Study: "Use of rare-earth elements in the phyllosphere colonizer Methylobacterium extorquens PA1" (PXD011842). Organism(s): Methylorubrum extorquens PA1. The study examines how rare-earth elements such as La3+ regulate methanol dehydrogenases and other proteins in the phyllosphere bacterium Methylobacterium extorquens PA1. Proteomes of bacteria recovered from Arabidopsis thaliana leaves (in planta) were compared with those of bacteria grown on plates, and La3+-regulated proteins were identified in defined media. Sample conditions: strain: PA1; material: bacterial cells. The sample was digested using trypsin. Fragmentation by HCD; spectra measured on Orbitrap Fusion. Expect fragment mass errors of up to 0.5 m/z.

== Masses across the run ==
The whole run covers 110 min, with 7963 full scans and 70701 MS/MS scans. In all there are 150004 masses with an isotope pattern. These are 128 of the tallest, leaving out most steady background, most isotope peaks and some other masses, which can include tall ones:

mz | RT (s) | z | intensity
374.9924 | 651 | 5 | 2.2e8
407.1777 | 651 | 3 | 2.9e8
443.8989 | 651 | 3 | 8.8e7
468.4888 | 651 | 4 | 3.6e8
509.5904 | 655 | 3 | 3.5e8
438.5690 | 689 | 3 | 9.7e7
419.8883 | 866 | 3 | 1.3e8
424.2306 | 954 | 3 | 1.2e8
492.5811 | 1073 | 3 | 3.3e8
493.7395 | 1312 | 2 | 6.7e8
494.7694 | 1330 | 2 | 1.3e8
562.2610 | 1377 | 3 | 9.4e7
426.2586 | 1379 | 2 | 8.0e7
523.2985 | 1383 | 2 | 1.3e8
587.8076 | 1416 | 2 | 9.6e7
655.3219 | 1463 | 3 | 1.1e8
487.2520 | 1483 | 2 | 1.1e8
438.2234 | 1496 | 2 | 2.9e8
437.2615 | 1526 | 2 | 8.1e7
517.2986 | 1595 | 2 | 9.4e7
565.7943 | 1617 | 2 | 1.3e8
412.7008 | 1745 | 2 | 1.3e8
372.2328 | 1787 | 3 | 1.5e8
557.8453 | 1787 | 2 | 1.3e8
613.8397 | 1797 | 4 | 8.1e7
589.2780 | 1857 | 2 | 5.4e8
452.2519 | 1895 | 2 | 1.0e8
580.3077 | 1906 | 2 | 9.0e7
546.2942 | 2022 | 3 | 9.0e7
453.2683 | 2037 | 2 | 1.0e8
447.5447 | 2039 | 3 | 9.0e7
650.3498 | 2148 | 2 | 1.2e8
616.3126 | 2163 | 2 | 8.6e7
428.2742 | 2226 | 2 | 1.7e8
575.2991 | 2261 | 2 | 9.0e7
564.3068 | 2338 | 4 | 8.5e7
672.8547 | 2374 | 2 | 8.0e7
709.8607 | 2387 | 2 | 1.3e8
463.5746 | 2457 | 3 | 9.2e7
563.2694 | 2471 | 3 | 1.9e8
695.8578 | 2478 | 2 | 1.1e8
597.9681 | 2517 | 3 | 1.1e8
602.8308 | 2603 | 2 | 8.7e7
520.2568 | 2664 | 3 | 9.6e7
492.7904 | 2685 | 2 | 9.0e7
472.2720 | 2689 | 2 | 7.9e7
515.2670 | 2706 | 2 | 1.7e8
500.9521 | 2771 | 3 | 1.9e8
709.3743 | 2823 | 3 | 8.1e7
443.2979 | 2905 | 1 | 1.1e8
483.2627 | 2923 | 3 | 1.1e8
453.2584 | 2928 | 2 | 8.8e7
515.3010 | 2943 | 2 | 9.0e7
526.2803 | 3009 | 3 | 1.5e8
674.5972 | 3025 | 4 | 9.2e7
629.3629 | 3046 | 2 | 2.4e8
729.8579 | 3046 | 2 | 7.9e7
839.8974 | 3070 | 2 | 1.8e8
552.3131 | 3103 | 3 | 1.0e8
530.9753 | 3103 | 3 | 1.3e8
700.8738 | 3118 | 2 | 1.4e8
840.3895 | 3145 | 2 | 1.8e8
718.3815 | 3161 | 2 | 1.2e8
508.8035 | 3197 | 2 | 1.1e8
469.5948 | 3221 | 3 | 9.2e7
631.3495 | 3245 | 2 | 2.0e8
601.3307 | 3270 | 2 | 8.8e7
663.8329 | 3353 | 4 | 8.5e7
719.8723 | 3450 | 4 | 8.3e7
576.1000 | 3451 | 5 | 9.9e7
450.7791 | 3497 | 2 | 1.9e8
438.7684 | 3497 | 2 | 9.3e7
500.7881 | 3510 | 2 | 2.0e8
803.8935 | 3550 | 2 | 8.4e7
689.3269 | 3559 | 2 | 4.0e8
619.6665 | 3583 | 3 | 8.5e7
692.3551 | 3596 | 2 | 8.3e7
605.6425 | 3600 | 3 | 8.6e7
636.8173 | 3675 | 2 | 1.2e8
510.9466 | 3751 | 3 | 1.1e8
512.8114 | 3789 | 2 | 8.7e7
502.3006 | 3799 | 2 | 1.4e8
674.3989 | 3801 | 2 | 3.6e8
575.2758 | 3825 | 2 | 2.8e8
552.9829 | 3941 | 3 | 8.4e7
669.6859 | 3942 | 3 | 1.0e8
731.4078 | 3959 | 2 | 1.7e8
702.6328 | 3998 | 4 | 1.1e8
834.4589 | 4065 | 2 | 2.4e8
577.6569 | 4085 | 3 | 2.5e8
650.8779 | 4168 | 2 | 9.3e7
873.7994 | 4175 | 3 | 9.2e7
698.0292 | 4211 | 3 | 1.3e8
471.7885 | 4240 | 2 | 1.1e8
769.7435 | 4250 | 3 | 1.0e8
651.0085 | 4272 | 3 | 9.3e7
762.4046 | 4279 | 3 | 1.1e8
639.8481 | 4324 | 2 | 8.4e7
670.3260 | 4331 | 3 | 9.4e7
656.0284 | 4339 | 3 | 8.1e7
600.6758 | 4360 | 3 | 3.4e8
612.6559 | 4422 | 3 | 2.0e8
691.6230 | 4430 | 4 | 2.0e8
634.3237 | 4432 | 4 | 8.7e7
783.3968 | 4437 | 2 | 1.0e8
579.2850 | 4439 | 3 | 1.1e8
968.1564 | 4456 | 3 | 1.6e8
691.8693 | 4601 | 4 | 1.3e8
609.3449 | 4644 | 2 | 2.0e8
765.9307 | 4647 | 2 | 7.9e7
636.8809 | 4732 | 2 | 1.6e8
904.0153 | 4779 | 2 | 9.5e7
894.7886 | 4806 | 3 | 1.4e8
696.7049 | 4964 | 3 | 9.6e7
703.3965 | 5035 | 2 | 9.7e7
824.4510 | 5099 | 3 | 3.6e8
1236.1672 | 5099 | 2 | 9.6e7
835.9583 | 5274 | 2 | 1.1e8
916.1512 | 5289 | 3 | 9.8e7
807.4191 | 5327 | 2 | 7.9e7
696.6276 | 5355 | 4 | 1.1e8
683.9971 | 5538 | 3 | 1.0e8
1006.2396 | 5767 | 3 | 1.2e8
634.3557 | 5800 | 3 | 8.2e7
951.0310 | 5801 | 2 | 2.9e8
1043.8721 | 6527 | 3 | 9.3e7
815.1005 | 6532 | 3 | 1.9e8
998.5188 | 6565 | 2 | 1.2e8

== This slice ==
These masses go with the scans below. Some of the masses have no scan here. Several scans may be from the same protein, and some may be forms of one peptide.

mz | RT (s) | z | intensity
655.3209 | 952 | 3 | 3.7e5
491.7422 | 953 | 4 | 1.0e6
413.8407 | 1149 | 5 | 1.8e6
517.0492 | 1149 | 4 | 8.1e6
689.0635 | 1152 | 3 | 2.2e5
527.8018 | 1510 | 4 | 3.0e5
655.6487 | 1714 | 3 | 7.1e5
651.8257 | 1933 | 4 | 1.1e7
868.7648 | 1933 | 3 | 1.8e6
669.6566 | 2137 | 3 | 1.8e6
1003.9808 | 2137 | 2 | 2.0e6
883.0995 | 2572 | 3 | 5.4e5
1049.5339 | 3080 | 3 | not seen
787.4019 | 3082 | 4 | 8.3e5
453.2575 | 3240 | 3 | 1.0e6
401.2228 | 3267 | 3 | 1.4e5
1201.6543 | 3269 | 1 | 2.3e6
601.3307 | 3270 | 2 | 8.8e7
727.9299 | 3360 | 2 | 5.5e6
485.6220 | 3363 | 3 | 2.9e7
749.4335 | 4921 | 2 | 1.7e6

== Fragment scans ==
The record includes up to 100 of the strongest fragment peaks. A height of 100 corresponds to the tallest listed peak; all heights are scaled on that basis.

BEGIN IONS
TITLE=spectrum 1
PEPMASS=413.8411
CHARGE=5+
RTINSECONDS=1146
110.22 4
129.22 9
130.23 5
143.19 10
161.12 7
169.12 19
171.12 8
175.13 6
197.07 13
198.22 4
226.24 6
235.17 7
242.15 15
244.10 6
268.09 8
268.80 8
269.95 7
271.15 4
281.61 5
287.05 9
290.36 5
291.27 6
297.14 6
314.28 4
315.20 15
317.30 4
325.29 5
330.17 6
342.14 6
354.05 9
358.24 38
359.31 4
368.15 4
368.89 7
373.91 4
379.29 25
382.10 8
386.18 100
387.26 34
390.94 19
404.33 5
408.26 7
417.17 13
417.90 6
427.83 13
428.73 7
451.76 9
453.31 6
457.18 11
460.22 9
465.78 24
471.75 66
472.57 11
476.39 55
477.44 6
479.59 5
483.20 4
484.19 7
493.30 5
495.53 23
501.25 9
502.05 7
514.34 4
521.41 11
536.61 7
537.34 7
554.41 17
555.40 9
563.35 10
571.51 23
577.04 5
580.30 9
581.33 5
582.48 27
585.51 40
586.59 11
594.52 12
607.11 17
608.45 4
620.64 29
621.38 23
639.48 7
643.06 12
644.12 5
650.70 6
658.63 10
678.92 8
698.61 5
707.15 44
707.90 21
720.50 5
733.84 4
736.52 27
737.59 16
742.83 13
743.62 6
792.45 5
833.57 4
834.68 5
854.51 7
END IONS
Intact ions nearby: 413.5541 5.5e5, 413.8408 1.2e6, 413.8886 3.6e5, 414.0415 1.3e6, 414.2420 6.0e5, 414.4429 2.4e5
Annotation: 129.22 [a1 or y1-H2O], 197.07 [b2-NH3], 242.15 [b5^2], 244.10 [y2], 315.20 [y3 or b3], 358.24 [a4], 386.18 [b4], 387.26 [b4+i], 471.75 [y13^3], 476.39 [b14^3], 483.20 [b5], 495.53 [y14^3], 582.48 [b6], 585.51 [y11-H2O^2], 594.52 [y11^2], 621.38 [y6-H2O], 639.48 [y6], 658.63 [y12^2], 707.15 [y13^2], 736.52 [y7], 737.59 [y7+i], 742.83 [y14^2], 833.57 [y8]
Leading candidate: RGTAPVAPQRPTPPARPAPK 98%
Protein: Protein translocase subunit SecE (secE, B7KN24, Methylorubrum extorquens)

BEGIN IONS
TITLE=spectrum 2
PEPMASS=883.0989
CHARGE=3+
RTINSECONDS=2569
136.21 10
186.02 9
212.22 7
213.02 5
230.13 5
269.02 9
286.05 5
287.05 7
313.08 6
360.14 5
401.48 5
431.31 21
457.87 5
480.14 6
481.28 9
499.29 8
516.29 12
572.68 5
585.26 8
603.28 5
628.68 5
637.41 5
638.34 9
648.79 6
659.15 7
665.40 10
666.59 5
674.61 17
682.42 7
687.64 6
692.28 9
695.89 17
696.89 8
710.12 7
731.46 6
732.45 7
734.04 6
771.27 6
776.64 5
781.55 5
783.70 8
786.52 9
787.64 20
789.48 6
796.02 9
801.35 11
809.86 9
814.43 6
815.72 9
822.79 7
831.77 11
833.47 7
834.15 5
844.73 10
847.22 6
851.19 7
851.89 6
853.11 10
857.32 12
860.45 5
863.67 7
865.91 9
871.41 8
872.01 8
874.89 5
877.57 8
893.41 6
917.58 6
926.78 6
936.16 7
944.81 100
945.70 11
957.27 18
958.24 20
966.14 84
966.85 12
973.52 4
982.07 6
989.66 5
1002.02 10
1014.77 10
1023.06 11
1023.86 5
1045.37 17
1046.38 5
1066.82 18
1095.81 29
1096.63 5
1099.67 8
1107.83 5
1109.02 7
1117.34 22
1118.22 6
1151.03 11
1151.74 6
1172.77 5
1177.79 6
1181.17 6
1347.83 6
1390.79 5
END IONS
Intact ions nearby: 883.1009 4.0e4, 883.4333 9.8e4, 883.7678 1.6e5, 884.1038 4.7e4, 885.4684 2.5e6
Annotation: no assignments
Leading candidate: no peptide assigned

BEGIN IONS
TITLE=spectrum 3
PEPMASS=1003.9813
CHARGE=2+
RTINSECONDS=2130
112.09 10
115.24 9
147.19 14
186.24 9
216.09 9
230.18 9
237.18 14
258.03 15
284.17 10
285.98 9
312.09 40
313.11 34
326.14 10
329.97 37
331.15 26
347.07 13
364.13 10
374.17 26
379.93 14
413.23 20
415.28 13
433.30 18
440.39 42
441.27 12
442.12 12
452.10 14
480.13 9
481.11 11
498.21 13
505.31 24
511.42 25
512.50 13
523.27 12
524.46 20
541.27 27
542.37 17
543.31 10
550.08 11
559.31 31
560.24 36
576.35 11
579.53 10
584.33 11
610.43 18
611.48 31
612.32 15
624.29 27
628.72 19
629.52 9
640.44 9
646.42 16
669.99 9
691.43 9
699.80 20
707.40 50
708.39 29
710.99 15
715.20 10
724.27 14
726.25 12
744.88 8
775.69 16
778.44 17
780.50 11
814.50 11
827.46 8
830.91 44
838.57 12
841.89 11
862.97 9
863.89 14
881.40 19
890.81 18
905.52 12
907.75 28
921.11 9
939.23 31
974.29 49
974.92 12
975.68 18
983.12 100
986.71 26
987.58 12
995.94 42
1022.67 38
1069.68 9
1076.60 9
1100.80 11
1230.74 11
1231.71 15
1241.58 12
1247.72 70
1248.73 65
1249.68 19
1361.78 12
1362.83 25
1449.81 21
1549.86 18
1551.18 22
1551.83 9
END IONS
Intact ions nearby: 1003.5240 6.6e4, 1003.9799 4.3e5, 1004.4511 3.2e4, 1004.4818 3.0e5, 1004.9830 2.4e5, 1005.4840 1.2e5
Annotation: 115.24 [b1], 147.19 [y1], 312.09 [b3-H2O], 329.97 [b3], 374.17 [y3], 440.39 [b4-H2O], 511.42 [y4], 541.27 [b5-H2O], 559.31 [b5], 610.43 [y5], 646.42 [b6], 707.40 [y6], 708.39 [y6+i], 775.69 [y14^2], 778.44 [y7], 907.75 [y8], 995.94 [p-NH3^2], 1247.72 [y11], 1248.73 [y11+i], 1361.78 [y12], 1549.86 [y14]
Leading candidate: [Carbamyl]-ANTQTSNPENEAPVHVQK 90%
Protein: Small ribosomal subunit protein uS9 (rpsI, A9W606, Methylorubrum extorquens)

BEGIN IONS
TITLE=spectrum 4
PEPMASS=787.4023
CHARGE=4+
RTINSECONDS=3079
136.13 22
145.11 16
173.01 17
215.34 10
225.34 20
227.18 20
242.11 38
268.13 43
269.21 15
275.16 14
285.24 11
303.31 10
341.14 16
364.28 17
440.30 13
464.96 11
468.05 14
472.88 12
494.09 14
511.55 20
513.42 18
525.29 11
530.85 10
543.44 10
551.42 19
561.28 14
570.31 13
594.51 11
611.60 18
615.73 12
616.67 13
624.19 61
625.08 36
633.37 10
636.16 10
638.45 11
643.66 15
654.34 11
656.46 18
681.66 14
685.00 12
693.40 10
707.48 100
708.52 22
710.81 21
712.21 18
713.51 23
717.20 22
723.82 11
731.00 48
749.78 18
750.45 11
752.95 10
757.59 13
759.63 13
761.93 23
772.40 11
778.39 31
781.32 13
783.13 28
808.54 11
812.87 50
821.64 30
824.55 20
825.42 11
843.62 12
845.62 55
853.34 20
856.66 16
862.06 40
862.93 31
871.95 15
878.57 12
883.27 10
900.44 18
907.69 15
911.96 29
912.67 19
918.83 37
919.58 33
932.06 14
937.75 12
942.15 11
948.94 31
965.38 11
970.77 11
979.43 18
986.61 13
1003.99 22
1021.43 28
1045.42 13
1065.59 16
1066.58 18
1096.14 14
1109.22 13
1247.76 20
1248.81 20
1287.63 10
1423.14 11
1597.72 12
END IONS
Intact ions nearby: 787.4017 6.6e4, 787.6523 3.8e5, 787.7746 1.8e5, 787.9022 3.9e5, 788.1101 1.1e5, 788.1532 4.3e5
Compared with scan 3, the neutral mass is about 1139.63 Da heavier. Recurring here: that scan's y6, y7 and y11.
Annotation: 145.11 [a2], 173.01 [b2], 268.13 [b3-H2O], 275.16 [y2], 624.19 [y11^2], 685.00 [b13^2], 707.48 [y6], 708.52 [y6+i], 778.39 [y7], 821.64 [y22^3], 911.96 [y25^3], 1021.43 [y9], 1247.76 [y11], 1248.81 [y11+i], 1597.72 [b15]
Leading candidate: ATLQSLADLNRANTQTSNPENEAPVHVQK 99%
Protein: Small ribosomal subunit protein uS9 (rpsI, A9W606, Methylorubrum extorquens)

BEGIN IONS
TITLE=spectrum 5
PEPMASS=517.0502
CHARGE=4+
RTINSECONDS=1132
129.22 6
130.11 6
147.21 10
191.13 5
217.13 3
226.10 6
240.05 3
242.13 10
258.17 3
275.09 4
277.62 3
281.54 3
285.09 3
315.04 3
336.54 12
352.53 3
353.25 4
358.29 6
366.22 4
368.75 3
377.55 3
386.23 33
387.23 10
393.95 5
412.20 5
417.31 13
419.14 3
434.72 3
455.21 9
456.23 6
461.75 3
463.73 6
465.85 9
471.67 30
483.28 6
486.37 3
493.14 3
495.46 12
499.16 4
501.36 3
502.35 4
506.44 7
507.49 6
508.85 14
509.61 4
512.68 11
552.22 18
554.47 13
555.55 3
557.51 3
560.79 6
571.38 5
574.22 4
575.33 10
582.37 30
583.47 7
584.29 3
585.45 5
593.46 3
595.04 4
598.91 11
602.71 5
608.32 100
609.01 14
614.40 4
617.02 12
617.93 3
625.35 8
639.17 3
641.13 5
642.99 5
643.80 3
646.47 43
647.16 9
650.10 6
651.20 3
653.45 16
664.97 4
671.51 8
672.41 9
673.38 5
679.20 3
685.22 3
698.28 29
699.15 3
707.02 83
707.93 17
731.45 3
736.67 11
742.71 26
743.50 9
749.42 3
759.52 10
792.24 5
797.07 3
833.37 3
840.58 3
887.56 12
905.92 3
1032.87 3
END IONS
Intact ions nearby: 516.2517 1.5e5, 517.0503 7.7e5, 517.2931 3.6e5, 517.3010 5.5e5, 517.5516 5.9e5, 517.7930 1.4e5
Same neutral mass as scan 1, in a different charge state and at about the same time. The peaks in common include that scan's b4, b5, b5^2, b6, y13^2, y13^3, y14^2 and y14^3.
Annotation: 147.21 [y1], 242.13 [b5^2], 386.23 [b4], 387.23 [b4+i], 417.31 [y8^2], 471.67 [y13^3], 483.28 [b5], 495.46 [y14^3], 508.85 [b10-H2O^2], 512.68 [p-H2O^4], 552.22 [b16^3], 582.37 [b6], 583.47 [b6+i], 617.02 [b12^2], 653.45 [b7], 707.02 [y13^2], 742.71 [y14^2], 840.58 [y16^2]
Leading candidate: RGTAPVAPQRPTPPARPAPK 99%
Protein: Protein translocase subunit SecE (secE, B7KN24, Methylorubrum extorquens)

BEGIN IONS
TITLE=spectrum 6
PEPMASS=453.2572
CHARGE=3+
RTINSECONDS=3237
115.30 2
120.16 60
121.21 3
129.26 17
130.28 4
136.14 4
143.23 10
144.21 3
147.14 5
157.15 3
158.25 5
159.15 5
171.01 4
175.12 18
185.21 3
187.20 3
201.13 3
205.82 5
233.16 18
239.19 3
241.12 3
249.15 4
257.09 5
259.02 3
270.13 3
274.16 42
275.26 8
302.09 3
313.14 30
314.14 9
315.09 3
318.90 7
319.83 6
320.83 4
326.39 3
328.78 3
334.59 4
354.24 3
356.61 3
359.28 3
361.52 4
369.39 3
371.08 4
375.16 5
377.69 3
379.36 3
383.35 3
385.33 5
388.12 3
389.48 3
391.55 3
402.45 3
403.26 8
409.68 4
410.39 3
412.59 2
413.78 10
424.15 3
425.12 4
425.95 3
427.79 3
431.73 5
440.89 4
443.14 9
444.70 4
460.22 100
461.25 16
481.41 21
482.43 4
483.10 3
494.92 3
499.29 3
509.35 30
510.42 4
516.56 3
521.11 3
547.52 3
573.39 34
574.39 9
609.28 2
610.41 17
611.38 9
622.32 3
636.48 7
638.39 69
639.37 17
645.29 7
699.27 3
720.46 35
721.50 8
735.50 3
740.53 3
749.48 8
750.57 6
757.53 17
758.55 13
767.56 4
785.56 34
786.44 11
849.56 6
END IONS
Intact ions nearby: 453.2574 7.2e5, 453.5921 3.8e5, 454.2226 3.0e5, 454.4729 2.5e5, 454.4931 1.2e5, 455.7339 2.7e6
Annotation: 120.16 [Imm-F], 175.12 [y1], 274.16 [y2], 313.14 [b3], 403.26 [y3], 460.22 [y4], 461.25 [y4+i], 481.41 [a5], 509.35 [b5], 510.42 [b5+i], 573.39 [y5], 574.39 [y5+i], 638.39 [b6], 639.37 [b6+i], 720.46 [y6], 721.50 [y6+i], 785.56 [b7], 786.44 [b7+i], 849.56 [y7]
Leading candidate: RVGPVEFLGEVR 99%
Protein: Protein translocase subunit SecE (secE, B7KN24, Methylorubrum extorquens)

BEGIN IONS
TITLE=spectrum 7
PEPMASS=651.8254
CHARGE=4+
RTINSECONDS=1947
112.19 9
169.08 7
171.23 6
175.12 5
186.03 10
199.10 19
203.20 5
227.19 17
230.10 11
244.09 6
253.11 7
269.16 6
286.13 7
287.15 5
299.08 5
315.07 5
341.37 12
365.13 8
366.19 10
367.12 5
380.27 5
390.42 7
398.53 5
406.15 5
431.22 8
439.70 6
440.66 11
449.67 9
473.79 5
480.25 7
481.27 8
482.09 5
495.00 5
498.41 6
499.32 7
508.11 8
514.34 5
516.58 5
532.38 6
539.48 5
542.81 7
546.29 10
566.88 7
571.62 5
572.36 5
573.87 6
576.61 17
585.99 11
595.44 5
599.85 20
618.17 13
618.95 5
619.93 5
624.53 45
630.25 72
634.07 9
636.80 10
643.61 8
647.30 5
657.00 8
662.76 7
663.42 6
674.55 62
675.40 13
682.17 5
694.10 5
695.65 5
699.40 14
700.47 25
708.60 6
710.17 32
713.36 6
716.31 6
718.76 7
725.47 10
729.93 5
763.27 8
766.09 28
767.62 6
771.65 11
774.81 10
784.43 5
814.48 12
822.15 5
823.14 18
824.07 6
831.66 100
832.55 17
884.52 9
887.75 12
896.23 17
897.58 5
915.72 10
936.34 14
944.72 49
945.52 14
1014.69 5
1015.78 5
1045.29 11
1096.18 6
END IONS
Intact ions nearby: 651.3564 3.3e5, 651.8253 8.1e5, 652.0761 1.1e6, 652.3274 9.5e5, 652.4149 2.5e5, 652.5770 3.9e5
Annotation: 169.08 [b2-NH3], 175.12 [y1], 186.03 [b2], 269.16 [b3-H2O], 431.22 [y4], 546.29 [y5], 576.61 [y10^2], 630.25 [y17^3], 674.55 [y12^2], 699.40 [b7-H2O], 710.17 [y13^2], 774.81 [y14^2], 814.48 [b8], 831.66 [y15^2], 896.23 [y16^2], 897.58 [y8-H2O], 915.72 [y8], 944.72 [y17^2], 1014.69 [y9], 1045.29 [y19^2]
Leading candidate: ANTQTSNPENEAPVHVQKLDAQGR 99%
Protein: Small ribosomal subunit protein uS9 (rpsI, A9W606, Methylorubrum extorquens)

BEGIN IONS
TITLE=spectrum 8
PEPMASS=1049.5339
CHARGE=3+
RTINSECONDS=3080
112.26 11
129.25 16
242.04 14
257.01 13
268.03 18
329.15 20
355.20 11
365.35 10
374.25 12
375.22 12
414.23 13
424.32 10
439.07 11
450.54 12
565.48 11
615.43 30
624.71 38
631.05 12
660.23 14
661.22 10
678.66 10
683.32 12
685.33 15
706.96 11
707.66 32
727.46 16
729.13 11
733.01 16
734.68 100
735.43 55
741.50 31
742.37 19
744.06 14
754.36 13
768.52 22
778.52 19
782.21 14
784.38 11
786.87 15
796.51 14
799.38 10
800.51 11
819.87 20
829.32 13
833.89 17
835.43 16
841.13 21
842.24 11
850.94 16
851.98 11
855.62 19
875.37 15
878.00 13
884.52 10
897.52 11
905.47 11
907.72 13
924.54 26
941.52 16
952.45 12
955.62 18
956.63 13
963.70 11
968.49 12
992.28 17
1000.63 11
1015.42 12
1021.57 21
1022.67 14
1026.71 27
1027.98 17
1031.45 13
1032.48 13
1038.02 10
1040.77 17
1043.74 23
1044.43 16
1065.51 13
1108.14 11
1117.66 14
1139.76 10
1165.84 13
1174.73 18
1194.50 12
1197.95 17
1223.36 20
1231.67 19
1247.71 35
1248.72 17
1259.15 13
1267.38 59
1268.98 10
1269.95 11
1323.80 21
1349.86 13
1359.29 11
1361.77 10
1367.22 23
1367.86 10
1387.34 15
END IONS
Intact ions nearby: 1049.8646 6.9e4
Same neutral mass as scan 4, at another charge and at about the same time. The peaks in common include scan 4's y7, y9 and y11.
Annotation: 374.25 [y3], 414.23 [b4], 624.71 [y11^2], 685.33 [b7 or b13^2], 707.66 [y6 or y19^3], 735.43 [b14^2], 778.52 [y7], 799.38 [b15^2], 800.51 [b8], 907.72 [y8], 1021.57 [y9], 1022.67 [y9+i], 1043.74 [p-H2O^3], 1117.66 [y20^2], 1231.67 [y22^2], 1247.71 [y11], 1248.72 [y11+i], 1267.38 [y23^2], 1323.80 [y24^2], 1361.77 [y12], 1367.22 [y25^2], 1387.34 [b26^2]
Leading candidate: ATLQSLADLNRANTQTSNPENEAPVHVQK 99%
Protein: Small ribosomal subunit protein uS9 (rpsI, A9W606, Methylorubrum extorquens)

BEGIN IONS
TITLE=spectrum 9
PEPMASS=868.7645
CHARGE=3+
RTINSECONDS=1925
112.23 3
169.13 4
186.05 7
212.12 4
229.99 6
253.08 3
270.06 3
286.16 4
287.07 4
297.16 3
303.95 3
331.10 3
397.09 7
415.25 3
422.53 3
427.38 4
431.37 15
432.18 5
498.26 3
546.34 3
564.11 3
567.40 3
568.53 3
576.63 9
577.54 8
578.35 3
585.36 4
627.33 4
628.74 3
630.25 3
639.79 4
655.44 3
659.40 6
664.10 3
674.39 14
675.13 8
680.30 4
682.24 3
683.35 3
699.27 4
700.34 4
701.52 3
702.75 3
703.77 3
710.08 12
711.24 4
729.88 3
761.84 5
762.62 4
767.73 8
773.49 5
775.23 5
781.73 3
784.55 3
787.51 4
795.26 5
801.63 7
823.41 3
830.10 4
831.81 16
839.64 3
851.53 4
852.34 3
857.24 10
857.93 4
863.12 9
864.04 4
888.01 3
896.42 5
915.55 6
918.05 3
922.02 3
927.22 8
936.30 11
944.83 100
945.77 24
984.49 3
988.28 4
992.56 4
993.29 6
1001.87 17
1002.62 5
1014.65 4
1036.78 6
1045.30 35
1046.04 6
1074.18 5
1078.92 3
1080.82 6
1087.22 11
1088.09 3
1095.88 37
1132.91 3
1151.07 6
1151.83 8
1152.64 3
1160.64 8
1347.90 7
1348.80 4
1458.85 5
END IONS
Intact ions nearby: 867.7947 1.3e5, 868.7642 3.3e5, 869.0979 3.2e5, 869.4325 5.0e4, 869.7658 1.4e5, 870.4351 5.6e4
Same neutral mass as scan 7, in a different charge state and at about the same time. The peaks in common include that scan's y5, y9, y10^2, y12^2, y13^2, y15^2, y17^2 and y19^2.
Annotation: 186.05 [b2], 415.25 [b4], 431.37 [y4], 432.18 [y4+i], 546.34 [y5], 576.63 [y10^2], 585.36 [b6-H2O], 659.40 [y6], 674.39 [y12^2], 710.08 [y13^2], 787.51 [y7], 831.81 [y15^2], 863.12 [p-H2O^3], 944.83 [y17^2], 1001.87 [y18^2], 1014.65 [y9], 1045.30 [y19^2], 1095.88 [y20^2], 1151.83 [y10], 1152.64 [y10+i], 1347.90 [y12], 1348.80 [y12+i]
Leading candidate: ANTQTSNPENEAPVHVQKLDAQGR 99%
Protein: Small ribosomal subunit protein uS9 (rpsI, A9W606, Methylorubrum extorquens)

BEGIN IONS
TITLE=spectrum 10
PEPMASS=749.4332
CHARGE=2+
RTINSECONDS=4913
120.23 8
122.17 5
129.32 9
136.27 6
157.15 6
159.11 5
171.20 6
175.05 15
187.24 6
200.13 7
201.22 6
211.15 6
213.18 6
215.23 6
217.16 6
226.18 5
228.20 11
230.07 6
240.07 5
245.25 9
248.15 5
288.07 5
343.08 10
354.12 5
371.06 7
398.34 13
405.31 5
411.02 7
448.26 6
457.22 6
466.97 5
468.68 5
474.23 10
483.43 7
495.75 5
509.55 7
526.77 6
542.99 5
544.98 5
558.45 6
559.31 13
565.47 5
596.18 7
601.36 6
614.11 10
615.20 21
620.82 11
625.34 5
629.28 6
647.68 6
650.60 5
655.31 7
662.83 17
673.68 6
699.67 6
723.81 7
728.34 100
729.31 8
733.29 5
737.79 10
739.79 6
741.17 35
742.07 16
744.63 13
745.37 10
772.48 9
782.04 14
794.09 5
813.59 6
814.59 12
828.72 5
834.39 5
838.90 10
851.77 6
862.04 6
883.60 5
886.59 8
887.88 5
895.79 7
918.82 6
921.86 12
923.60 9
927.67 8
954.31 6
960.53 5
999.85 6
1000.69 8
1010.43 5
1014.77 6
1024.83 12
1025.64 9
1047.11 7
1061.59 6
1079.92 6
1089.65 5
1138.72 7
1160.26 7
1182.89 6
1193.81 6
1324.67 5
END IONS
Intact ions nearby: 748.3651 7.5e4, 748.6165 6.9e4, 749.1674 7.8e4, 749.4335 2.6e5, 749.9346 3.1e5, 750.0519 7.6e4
Annotation: 175.05 [b1 or y1], 288.07 [b2], 343.08 [y3-H2O], 398.34 [y7-H2O^2], 457.22 [y4-NH3], 474.23 [y4], 662.83 [y11^2 or b11^2], 741.17 [p-NH3^2]
Leading candidate: [Carbamyl]-MILRQPLEIVSR 60%; QVVARTVEAGVRGR 5%; anything else 35%
Protein: Small ribosomal subunit protein uS9 (rpsI, A9W606, Methylorubrum extorquens), if the peptide is right

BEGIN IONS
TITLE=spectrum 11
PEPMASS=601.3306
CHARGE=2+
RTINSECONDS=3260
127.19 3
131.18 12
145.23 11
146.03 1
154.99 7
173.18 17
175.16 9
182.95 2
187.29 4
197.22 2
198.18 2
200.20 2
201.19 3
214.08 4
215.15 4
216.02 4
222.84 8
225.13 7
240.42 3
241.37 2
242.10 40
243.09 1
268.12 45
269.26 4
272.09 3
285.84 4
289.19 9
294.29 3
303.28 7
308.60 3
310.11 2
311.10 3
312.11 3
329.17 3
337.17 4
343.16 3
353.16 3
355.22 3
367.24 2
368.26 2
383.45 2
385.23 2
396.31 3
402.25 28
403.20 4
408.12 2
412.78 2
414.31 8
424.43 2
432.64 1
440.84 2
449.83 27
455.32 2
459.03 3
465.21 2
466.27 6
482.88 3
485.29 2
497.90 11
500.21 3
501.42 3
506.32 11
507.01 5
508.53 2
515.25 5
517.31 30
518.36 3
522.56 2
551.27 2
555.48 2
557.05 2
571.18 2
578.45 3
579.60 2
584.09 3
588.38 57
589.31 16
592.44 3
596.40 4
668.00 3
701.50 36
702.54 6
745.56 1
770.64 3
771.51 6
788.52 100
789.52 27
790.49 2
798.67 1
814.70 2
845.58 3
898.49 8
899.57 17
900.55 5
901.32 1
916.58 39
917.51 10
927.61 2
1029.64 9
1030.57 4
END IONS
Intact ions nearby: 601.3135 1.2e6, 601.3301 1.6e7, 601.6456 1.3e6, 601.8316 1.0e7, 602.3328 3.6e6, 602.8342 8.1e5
Annotation: 145.23 [a2], 173.18 [b2], 175.16 [y1], 268.12 [b3-H2O], 289.19 [y2], 396.31 [b4-H2O], 402.25 [y3], 403.20 [y3+i], 414.31 [b4], 449.83 [y8-H2O^2], 506.32 [y9-H2O^2], 517.31 [y4], 518.36 [y4+i], 588.38 [y5], 589.31 [y5+i], 596.40 [b6-H2O], 701.50 [y6], 702.54 [y6+i], 771.51 [y7-NH3], 788.52 [y7], 789.52 [y7+i], 898.49 [y8-H2O], 899.57 [y8-NH3], 900.55 [y8-NH3+i], 916.58 [y8], 917.51 [y8+i], 1029.64 [y9], 1030.57 [y9+i]
Leading candidate: ATLQSLADLNR 99%
Protein: Small ribosomal subunit protein uS9 (rpsI, A9W606, Methylorubrum extorquens)

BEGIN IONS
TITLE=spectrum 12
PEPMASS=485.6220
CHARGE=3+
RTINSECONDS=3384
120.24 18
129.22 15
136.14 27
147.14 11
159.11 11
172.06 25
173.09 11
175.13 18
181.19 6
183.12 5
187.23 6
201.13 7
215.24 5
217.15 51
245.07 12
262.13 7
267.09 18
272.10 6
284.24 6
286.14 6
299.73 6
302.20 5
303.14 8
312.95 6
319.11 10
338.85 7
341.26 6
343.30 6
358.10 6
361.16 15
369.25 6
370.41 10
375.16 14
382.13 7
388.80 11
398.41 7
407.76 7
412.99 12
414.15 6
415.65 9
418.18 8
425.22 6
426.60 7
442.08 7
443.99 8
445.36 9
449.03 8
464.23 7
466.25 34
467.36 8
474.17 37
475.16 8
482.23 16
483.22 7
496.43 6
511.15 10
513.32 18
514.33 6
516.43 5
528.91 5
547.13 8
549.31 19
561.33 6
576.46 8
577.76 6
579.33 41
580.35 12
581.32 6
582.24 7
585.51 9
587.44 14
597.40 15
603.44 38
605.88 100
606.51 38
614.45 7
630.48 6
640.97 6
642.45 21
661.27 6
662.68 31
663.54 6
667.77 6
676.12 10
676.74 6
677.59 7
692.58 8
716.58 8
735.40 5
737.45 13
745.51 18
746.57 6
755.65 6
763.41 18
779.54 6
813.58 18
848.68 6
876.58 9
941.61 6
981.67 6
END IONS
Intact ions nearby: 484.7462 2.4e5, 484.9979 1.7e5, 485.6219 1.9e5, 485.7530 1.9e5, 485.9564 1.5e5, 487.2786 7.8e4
Annotation: 175.13 [y1], 217.15 [a2], 245.07 [b2 or y2-NH3], 262.13 [y2], 361.16 [y3], 370.41 [b6^2], 474.17 [y4], 475.16 [y4+i], 549.31 [y9^2], 603.44 [y5], 605.88 [y10^2], 640.97 [b11^2], 642.45 [b5], 662.68 [y11^2], 716.58 [y6], 813.58 [y7], 941.61 [y8], 981.67 [b8]
Leading candidate: MILRQPLEIVSR 99%
Protein: Small ribosomal subunit protein uS9 (rpsI, A9W606, Methylorubrum extorquens)

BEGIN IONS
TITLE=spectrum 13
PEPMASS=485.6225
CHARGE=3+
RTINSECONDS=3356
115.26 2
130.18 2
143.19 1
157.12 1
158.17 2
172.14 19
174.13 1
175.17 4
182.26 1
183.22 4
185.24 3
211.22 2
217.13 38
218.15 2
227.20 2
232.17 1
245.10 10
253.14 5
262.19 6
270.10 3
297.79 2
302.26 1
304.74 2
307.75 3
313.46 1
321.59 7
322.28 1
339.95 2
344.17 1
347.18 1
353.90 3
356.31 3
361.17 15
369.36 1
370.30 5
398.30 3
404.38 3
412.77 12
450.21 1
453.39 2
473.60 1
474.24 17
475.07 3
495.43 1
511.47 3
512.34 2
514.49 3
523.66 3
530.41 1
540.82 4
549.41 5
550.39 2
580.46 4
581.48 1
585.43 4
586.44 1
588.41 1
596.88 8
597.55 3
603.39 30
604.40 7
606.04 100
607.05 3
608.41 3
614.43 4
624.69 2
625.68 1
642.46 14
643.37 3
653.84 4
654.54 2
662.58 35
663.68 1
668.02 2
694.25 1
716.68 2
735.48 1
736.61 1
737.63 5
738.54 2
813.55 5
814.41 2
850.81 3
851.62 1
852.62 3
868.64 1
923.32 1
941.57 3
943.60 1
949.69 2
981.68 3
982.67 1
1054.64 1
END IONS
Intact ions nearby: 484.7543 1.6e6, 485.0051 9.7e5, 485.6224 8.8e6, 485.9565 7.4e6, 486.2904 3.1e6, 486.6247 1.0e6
The same precursor as scan 12 and at about the same time. The peaks in common include scan 12's y3, y4, y5, y7, y8, y9^2, y10^2 and y11^2.
Annotation: 175.17 [y1], 217.13 [a2], 245.10 [b2], 262.19 [y2], 361.17 [y3], 370.30 [b6^2], 474.24 [y4], 475.07 [y4+i], 514.49 [b4], 549.41 [y9^2], 585.43 [y5-H2O], 586.44 [y5-H2O+i], 596.88 [y10-H2O^2], 603.39 [y5], 604.40 [y5+i], 606.04 [y10^2], 614.43 [a5], 642.46 [b5], 643.37 [b5+i], 662.58 [y11^2], 813.55 [y7], 814.41 [y7+i], 852.62 [b7], 941.57 [y8], 981.68 [b8], 982.67 [b8+i]
Leading candidate: MILRQPLEIVSR 99%
Protein: Small ribosomal subunit protein uS9 (rpsI, A9W606, Methylorubrum extorquens)

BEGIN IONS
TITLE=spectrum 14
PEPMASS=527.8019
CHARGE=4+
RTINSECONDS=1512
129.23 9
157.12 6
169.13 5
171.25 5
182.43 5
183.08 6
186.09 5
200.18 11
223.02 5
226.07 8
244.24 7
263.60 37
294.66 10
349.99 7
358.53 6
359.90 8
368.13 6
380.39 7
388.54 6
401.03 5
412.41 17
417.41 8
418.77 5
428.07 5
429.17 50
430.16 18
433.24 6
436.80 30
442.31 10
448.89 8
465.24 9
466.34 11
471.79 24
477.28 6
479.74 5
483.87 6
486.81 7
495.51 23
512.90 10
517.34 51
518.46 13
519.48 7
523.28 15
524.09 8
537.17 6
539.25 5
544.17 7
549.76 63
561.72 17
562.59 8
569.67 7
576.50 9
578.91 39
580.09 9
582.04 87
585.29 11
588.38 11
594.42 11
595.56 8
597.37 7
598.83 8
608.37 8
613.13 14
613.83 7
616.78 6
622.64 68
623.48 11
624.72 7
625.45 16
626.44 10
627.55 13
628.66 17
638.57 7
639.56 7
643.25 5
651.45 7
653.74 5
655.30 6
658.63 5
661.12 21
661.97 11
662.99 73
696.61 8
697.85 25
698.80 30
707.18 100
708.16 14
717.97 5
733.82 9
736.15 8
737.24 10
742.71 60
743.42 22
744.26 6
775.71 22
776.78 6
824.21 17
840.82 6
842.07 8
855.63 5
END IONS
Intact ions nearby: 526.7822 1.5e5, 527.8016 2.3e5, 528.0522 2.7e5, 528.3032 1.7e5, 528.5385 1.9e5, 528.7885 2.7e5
Against scan 5, this peptide measures about 43.01 Da heavier. Recurring here: scan 5's y8^2, y13^2 and y14^2. Moved by the same mass, divided by the ion's charge: scan 5's b4 to 429.17, b5^2 to 263.60, b6 to 625.45.
Annotation: 129.23 [y1-H2O or b2^2], 200.18 [b1], 244.24 [y2], 263.60 [b5^2], 412.41 [y4], 417.41 [y8^2], 429.17 [b4], 430.16 [b4+i], 594.42 [y11^2], 622.64 [b18^3], 625.45 [b6], 658.63 [y12^2], 707.18 [y13^2], 742.71 [y14^2]
Leading candidate: [Carbamyl]-RGTAPVAPQRPTPPARPAPK 55%; anything else 45%
Protein: Protein translocase subunit SecE (secE, B7KN24, Methylorubrum extorquens), if the peptide is right

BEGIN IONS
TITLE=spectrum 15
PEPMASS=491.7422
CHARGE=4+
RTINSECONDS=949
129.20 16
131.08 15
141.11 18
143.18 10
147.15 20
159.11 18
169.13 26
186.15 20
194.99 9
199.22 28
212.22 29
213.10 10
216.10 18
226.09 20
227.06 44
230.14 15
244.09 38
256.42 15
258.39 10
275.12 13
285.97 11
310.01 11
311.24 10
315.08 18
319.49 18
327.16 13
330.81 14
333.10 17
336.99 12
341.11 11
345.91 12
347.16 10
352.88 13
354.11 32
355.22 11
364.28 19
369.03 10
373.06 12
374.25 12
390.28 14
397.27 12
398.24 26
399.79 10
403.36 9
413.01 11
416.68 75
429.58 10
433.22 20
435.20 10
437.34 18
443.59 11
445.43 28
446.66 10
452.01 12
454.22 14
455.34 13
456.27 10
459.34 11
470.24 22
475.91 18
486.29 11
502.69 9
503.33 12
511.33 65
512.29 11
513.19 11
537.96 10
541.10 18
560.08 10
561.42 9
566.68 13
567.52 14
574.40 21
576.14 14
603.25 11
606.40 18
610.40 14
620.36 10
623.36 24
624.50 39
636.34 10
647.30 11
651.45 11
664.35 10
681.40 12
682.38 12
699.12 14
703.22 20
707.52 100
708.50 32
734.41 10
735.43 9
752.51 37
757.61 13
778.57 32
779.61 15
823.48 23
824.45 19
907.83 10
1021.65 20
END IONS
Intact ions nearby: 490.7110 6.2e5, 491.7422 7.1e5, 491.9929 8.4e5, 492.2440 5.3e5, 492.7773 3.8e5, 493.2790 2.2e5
Compared with scan 3, the neutral mass is about 43.01 Da lighter. Shared peaks include scan 3's y1, y3, y4, y5, y6 and y7. Moved by the same mass: that scan's b6 to 603.25.
Annotation: 129.20 [y1-H2O], 147.15 [y1], 169.13 [b2-NH3], 186.15 [b2], 374.25 [y3], 397.27 [b4-H2O], 398.24 [b4-NH3], 416.68 [y11^3], 511.33 [y4], 512.29 [y4+i], 576.14 [y10^2], 603.25 [b6], 610.40 [y5], 624.50 [y11^2], 681.40 [y12^2], 707.52 [y6], 708.50 [y6+i], 778.57 [y7], 779.61 [y7+i], 1021.65 [y9]
Leading candidate: ANTQTSNPENEAPVHVQK 99%
Protein: Small ribosomal subunit protein uS9 (rpsI, A9W606, Methylorubrum extorquens)

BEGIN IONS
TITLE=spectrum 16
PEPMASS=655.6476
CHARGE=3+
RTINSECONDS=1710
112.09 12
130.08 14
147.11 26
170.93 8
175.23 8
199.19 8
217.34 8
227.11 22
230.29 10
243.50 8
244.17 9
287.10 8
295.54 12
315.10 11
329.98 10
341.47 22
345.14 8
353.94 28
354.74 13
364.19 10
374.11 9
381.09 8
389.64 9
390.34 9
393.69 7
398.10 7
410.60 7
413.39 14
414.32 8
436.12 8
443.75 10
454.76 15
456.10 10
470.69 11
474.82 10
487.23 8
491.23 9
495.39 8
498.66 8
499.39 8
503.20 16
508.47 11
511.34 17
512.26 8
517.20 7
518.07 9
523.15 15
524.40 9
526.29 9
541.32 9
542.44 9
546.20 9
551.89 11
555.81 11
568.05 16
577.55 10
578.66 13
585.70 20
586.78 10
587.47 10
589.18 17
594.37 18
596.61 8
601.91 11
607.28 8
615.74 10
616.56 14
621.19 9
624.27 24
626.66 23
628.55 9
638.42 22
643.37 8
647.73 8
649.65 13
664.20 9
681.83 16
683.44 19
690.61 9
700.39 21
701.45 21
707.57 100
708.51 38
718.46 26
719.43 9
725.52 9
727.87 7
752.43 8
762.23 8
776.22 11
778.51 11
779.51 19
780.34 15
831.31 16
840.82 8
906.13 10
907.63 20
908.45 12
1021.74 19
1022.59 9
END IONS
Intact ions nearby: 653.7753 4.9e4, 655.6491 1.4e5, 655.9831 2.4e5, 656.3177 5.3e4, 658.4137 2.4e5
Relative to scan 15, this peptide measures about 0.98 Da heavier. Shared peaks include that scan's y1, y6, y7 and y9.
Annotation: 147.11 [y1], 287.10 [b3], 511.34 [y4 or y9^2], 594.37 [b11^2 or y16^3], 700.39 [b7-H2O], 707.57 [y6], 708.51 [y6+i], 718.46 [b7], 719.43 [b7+i], 725.52 [y13^2], 727.87 [b14^2], 776.22 [y14^2], 778.51 [y7], 907.63 [y8], 908.45 [y8+i], 1021.74 [y9], 1022.59 [y9+i]
Leading candidate: ANTQTSN[Deamidated]PENEAPVHVQK 70%; AN[Deamidated]TQTSNPENEAPVHVQK 15%; anything else 15%
Protein: Small ribosomal subunit protein uS9 (rpsI, A9W606, Methylorubrum extorquens)

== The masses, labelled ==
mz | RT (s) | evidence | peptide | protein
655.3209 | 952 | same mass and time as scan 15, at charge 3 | ANTQTSNPENEAPVHVQK | rpsI
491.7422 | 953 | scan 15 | ANTQTSNPENEAPVHVQK | rpsI
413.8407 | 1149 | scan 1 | RGTAPVAPQRPTPPARPAPK | secE
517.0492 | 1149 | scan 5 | RGTAPVAPQRPTPPARPAPK | secE
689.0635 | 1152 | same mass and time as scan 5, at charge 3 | RGTAPVAPQRPTPPARPAPK | secE
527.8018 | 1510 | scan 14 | [Carbamyl]-RGTAPVAPQRPTPPARPAPK (uncertain) | secE, if the peptide is right
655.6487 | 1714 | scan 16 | ANTQTSN[Deamidated]PENEAPVHVQK (site uncertain) | rpsI
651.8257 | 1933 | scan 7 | ANTQTSNPENEAPVHVQKLDAQGR | rpsI
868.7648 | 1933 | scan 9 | ANTQTSNPENEAPVHVQKLDAQGR | rpsI
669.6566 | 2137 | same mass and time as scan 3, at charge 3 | [Carbamyl]-ANTQTSNPENEAPVHVQK | rpsI
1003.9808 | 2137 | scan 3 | [Carbamyl]-ANTQTSNPENEAPVHVQK | rpsI
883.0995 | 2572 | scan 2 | no label | -
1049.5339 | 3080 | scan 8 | ATLQSLADLNRANTQTSNPENEAPVHVQK | rpsI
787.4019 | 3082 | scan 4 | ATLQSLADLNRANTQTSNPENEAPVHVQK | rpsI
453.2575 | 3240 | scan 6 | RVGPVEFLGEVR | secE
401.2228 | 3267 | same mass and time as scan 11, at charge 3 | ATLQSLADLNR | rpsI
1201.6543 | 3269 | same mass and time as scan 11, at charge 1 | ATLQSLADLNR | rpsI
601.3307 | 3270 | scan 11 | ATLQSLADLNR | rpsI
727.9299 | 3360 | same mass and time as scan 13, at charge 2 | MILRQPLEIVSR | rpsI
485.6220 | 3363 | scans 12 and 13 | MILRQPLEIVSR | rpsI
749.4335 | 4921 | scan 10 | [Carbamyl]-MILRQPLEIVSR (uncertain) | rpsI, if the peptide is right

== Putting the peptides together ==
- Scans 1, 5 and 6: 2 peptides of Protein translocase subunit SecE (secE, B7KN24, Methylorubrum extorquens). These scans cover residues 44-75 of its 126 residues. Scan 14 may belong here too.
- Scans 3, 4, 7, 8, 9, 11, 12, 13, 15 and 16: 5 peptides of Small ribosomal subunit protein uS9 (rpsI, A9W606, Methylorubrum extorquens). These scans cover residues 2-36 and 77-88 of its 161 residues. Scan 10 may belong here too.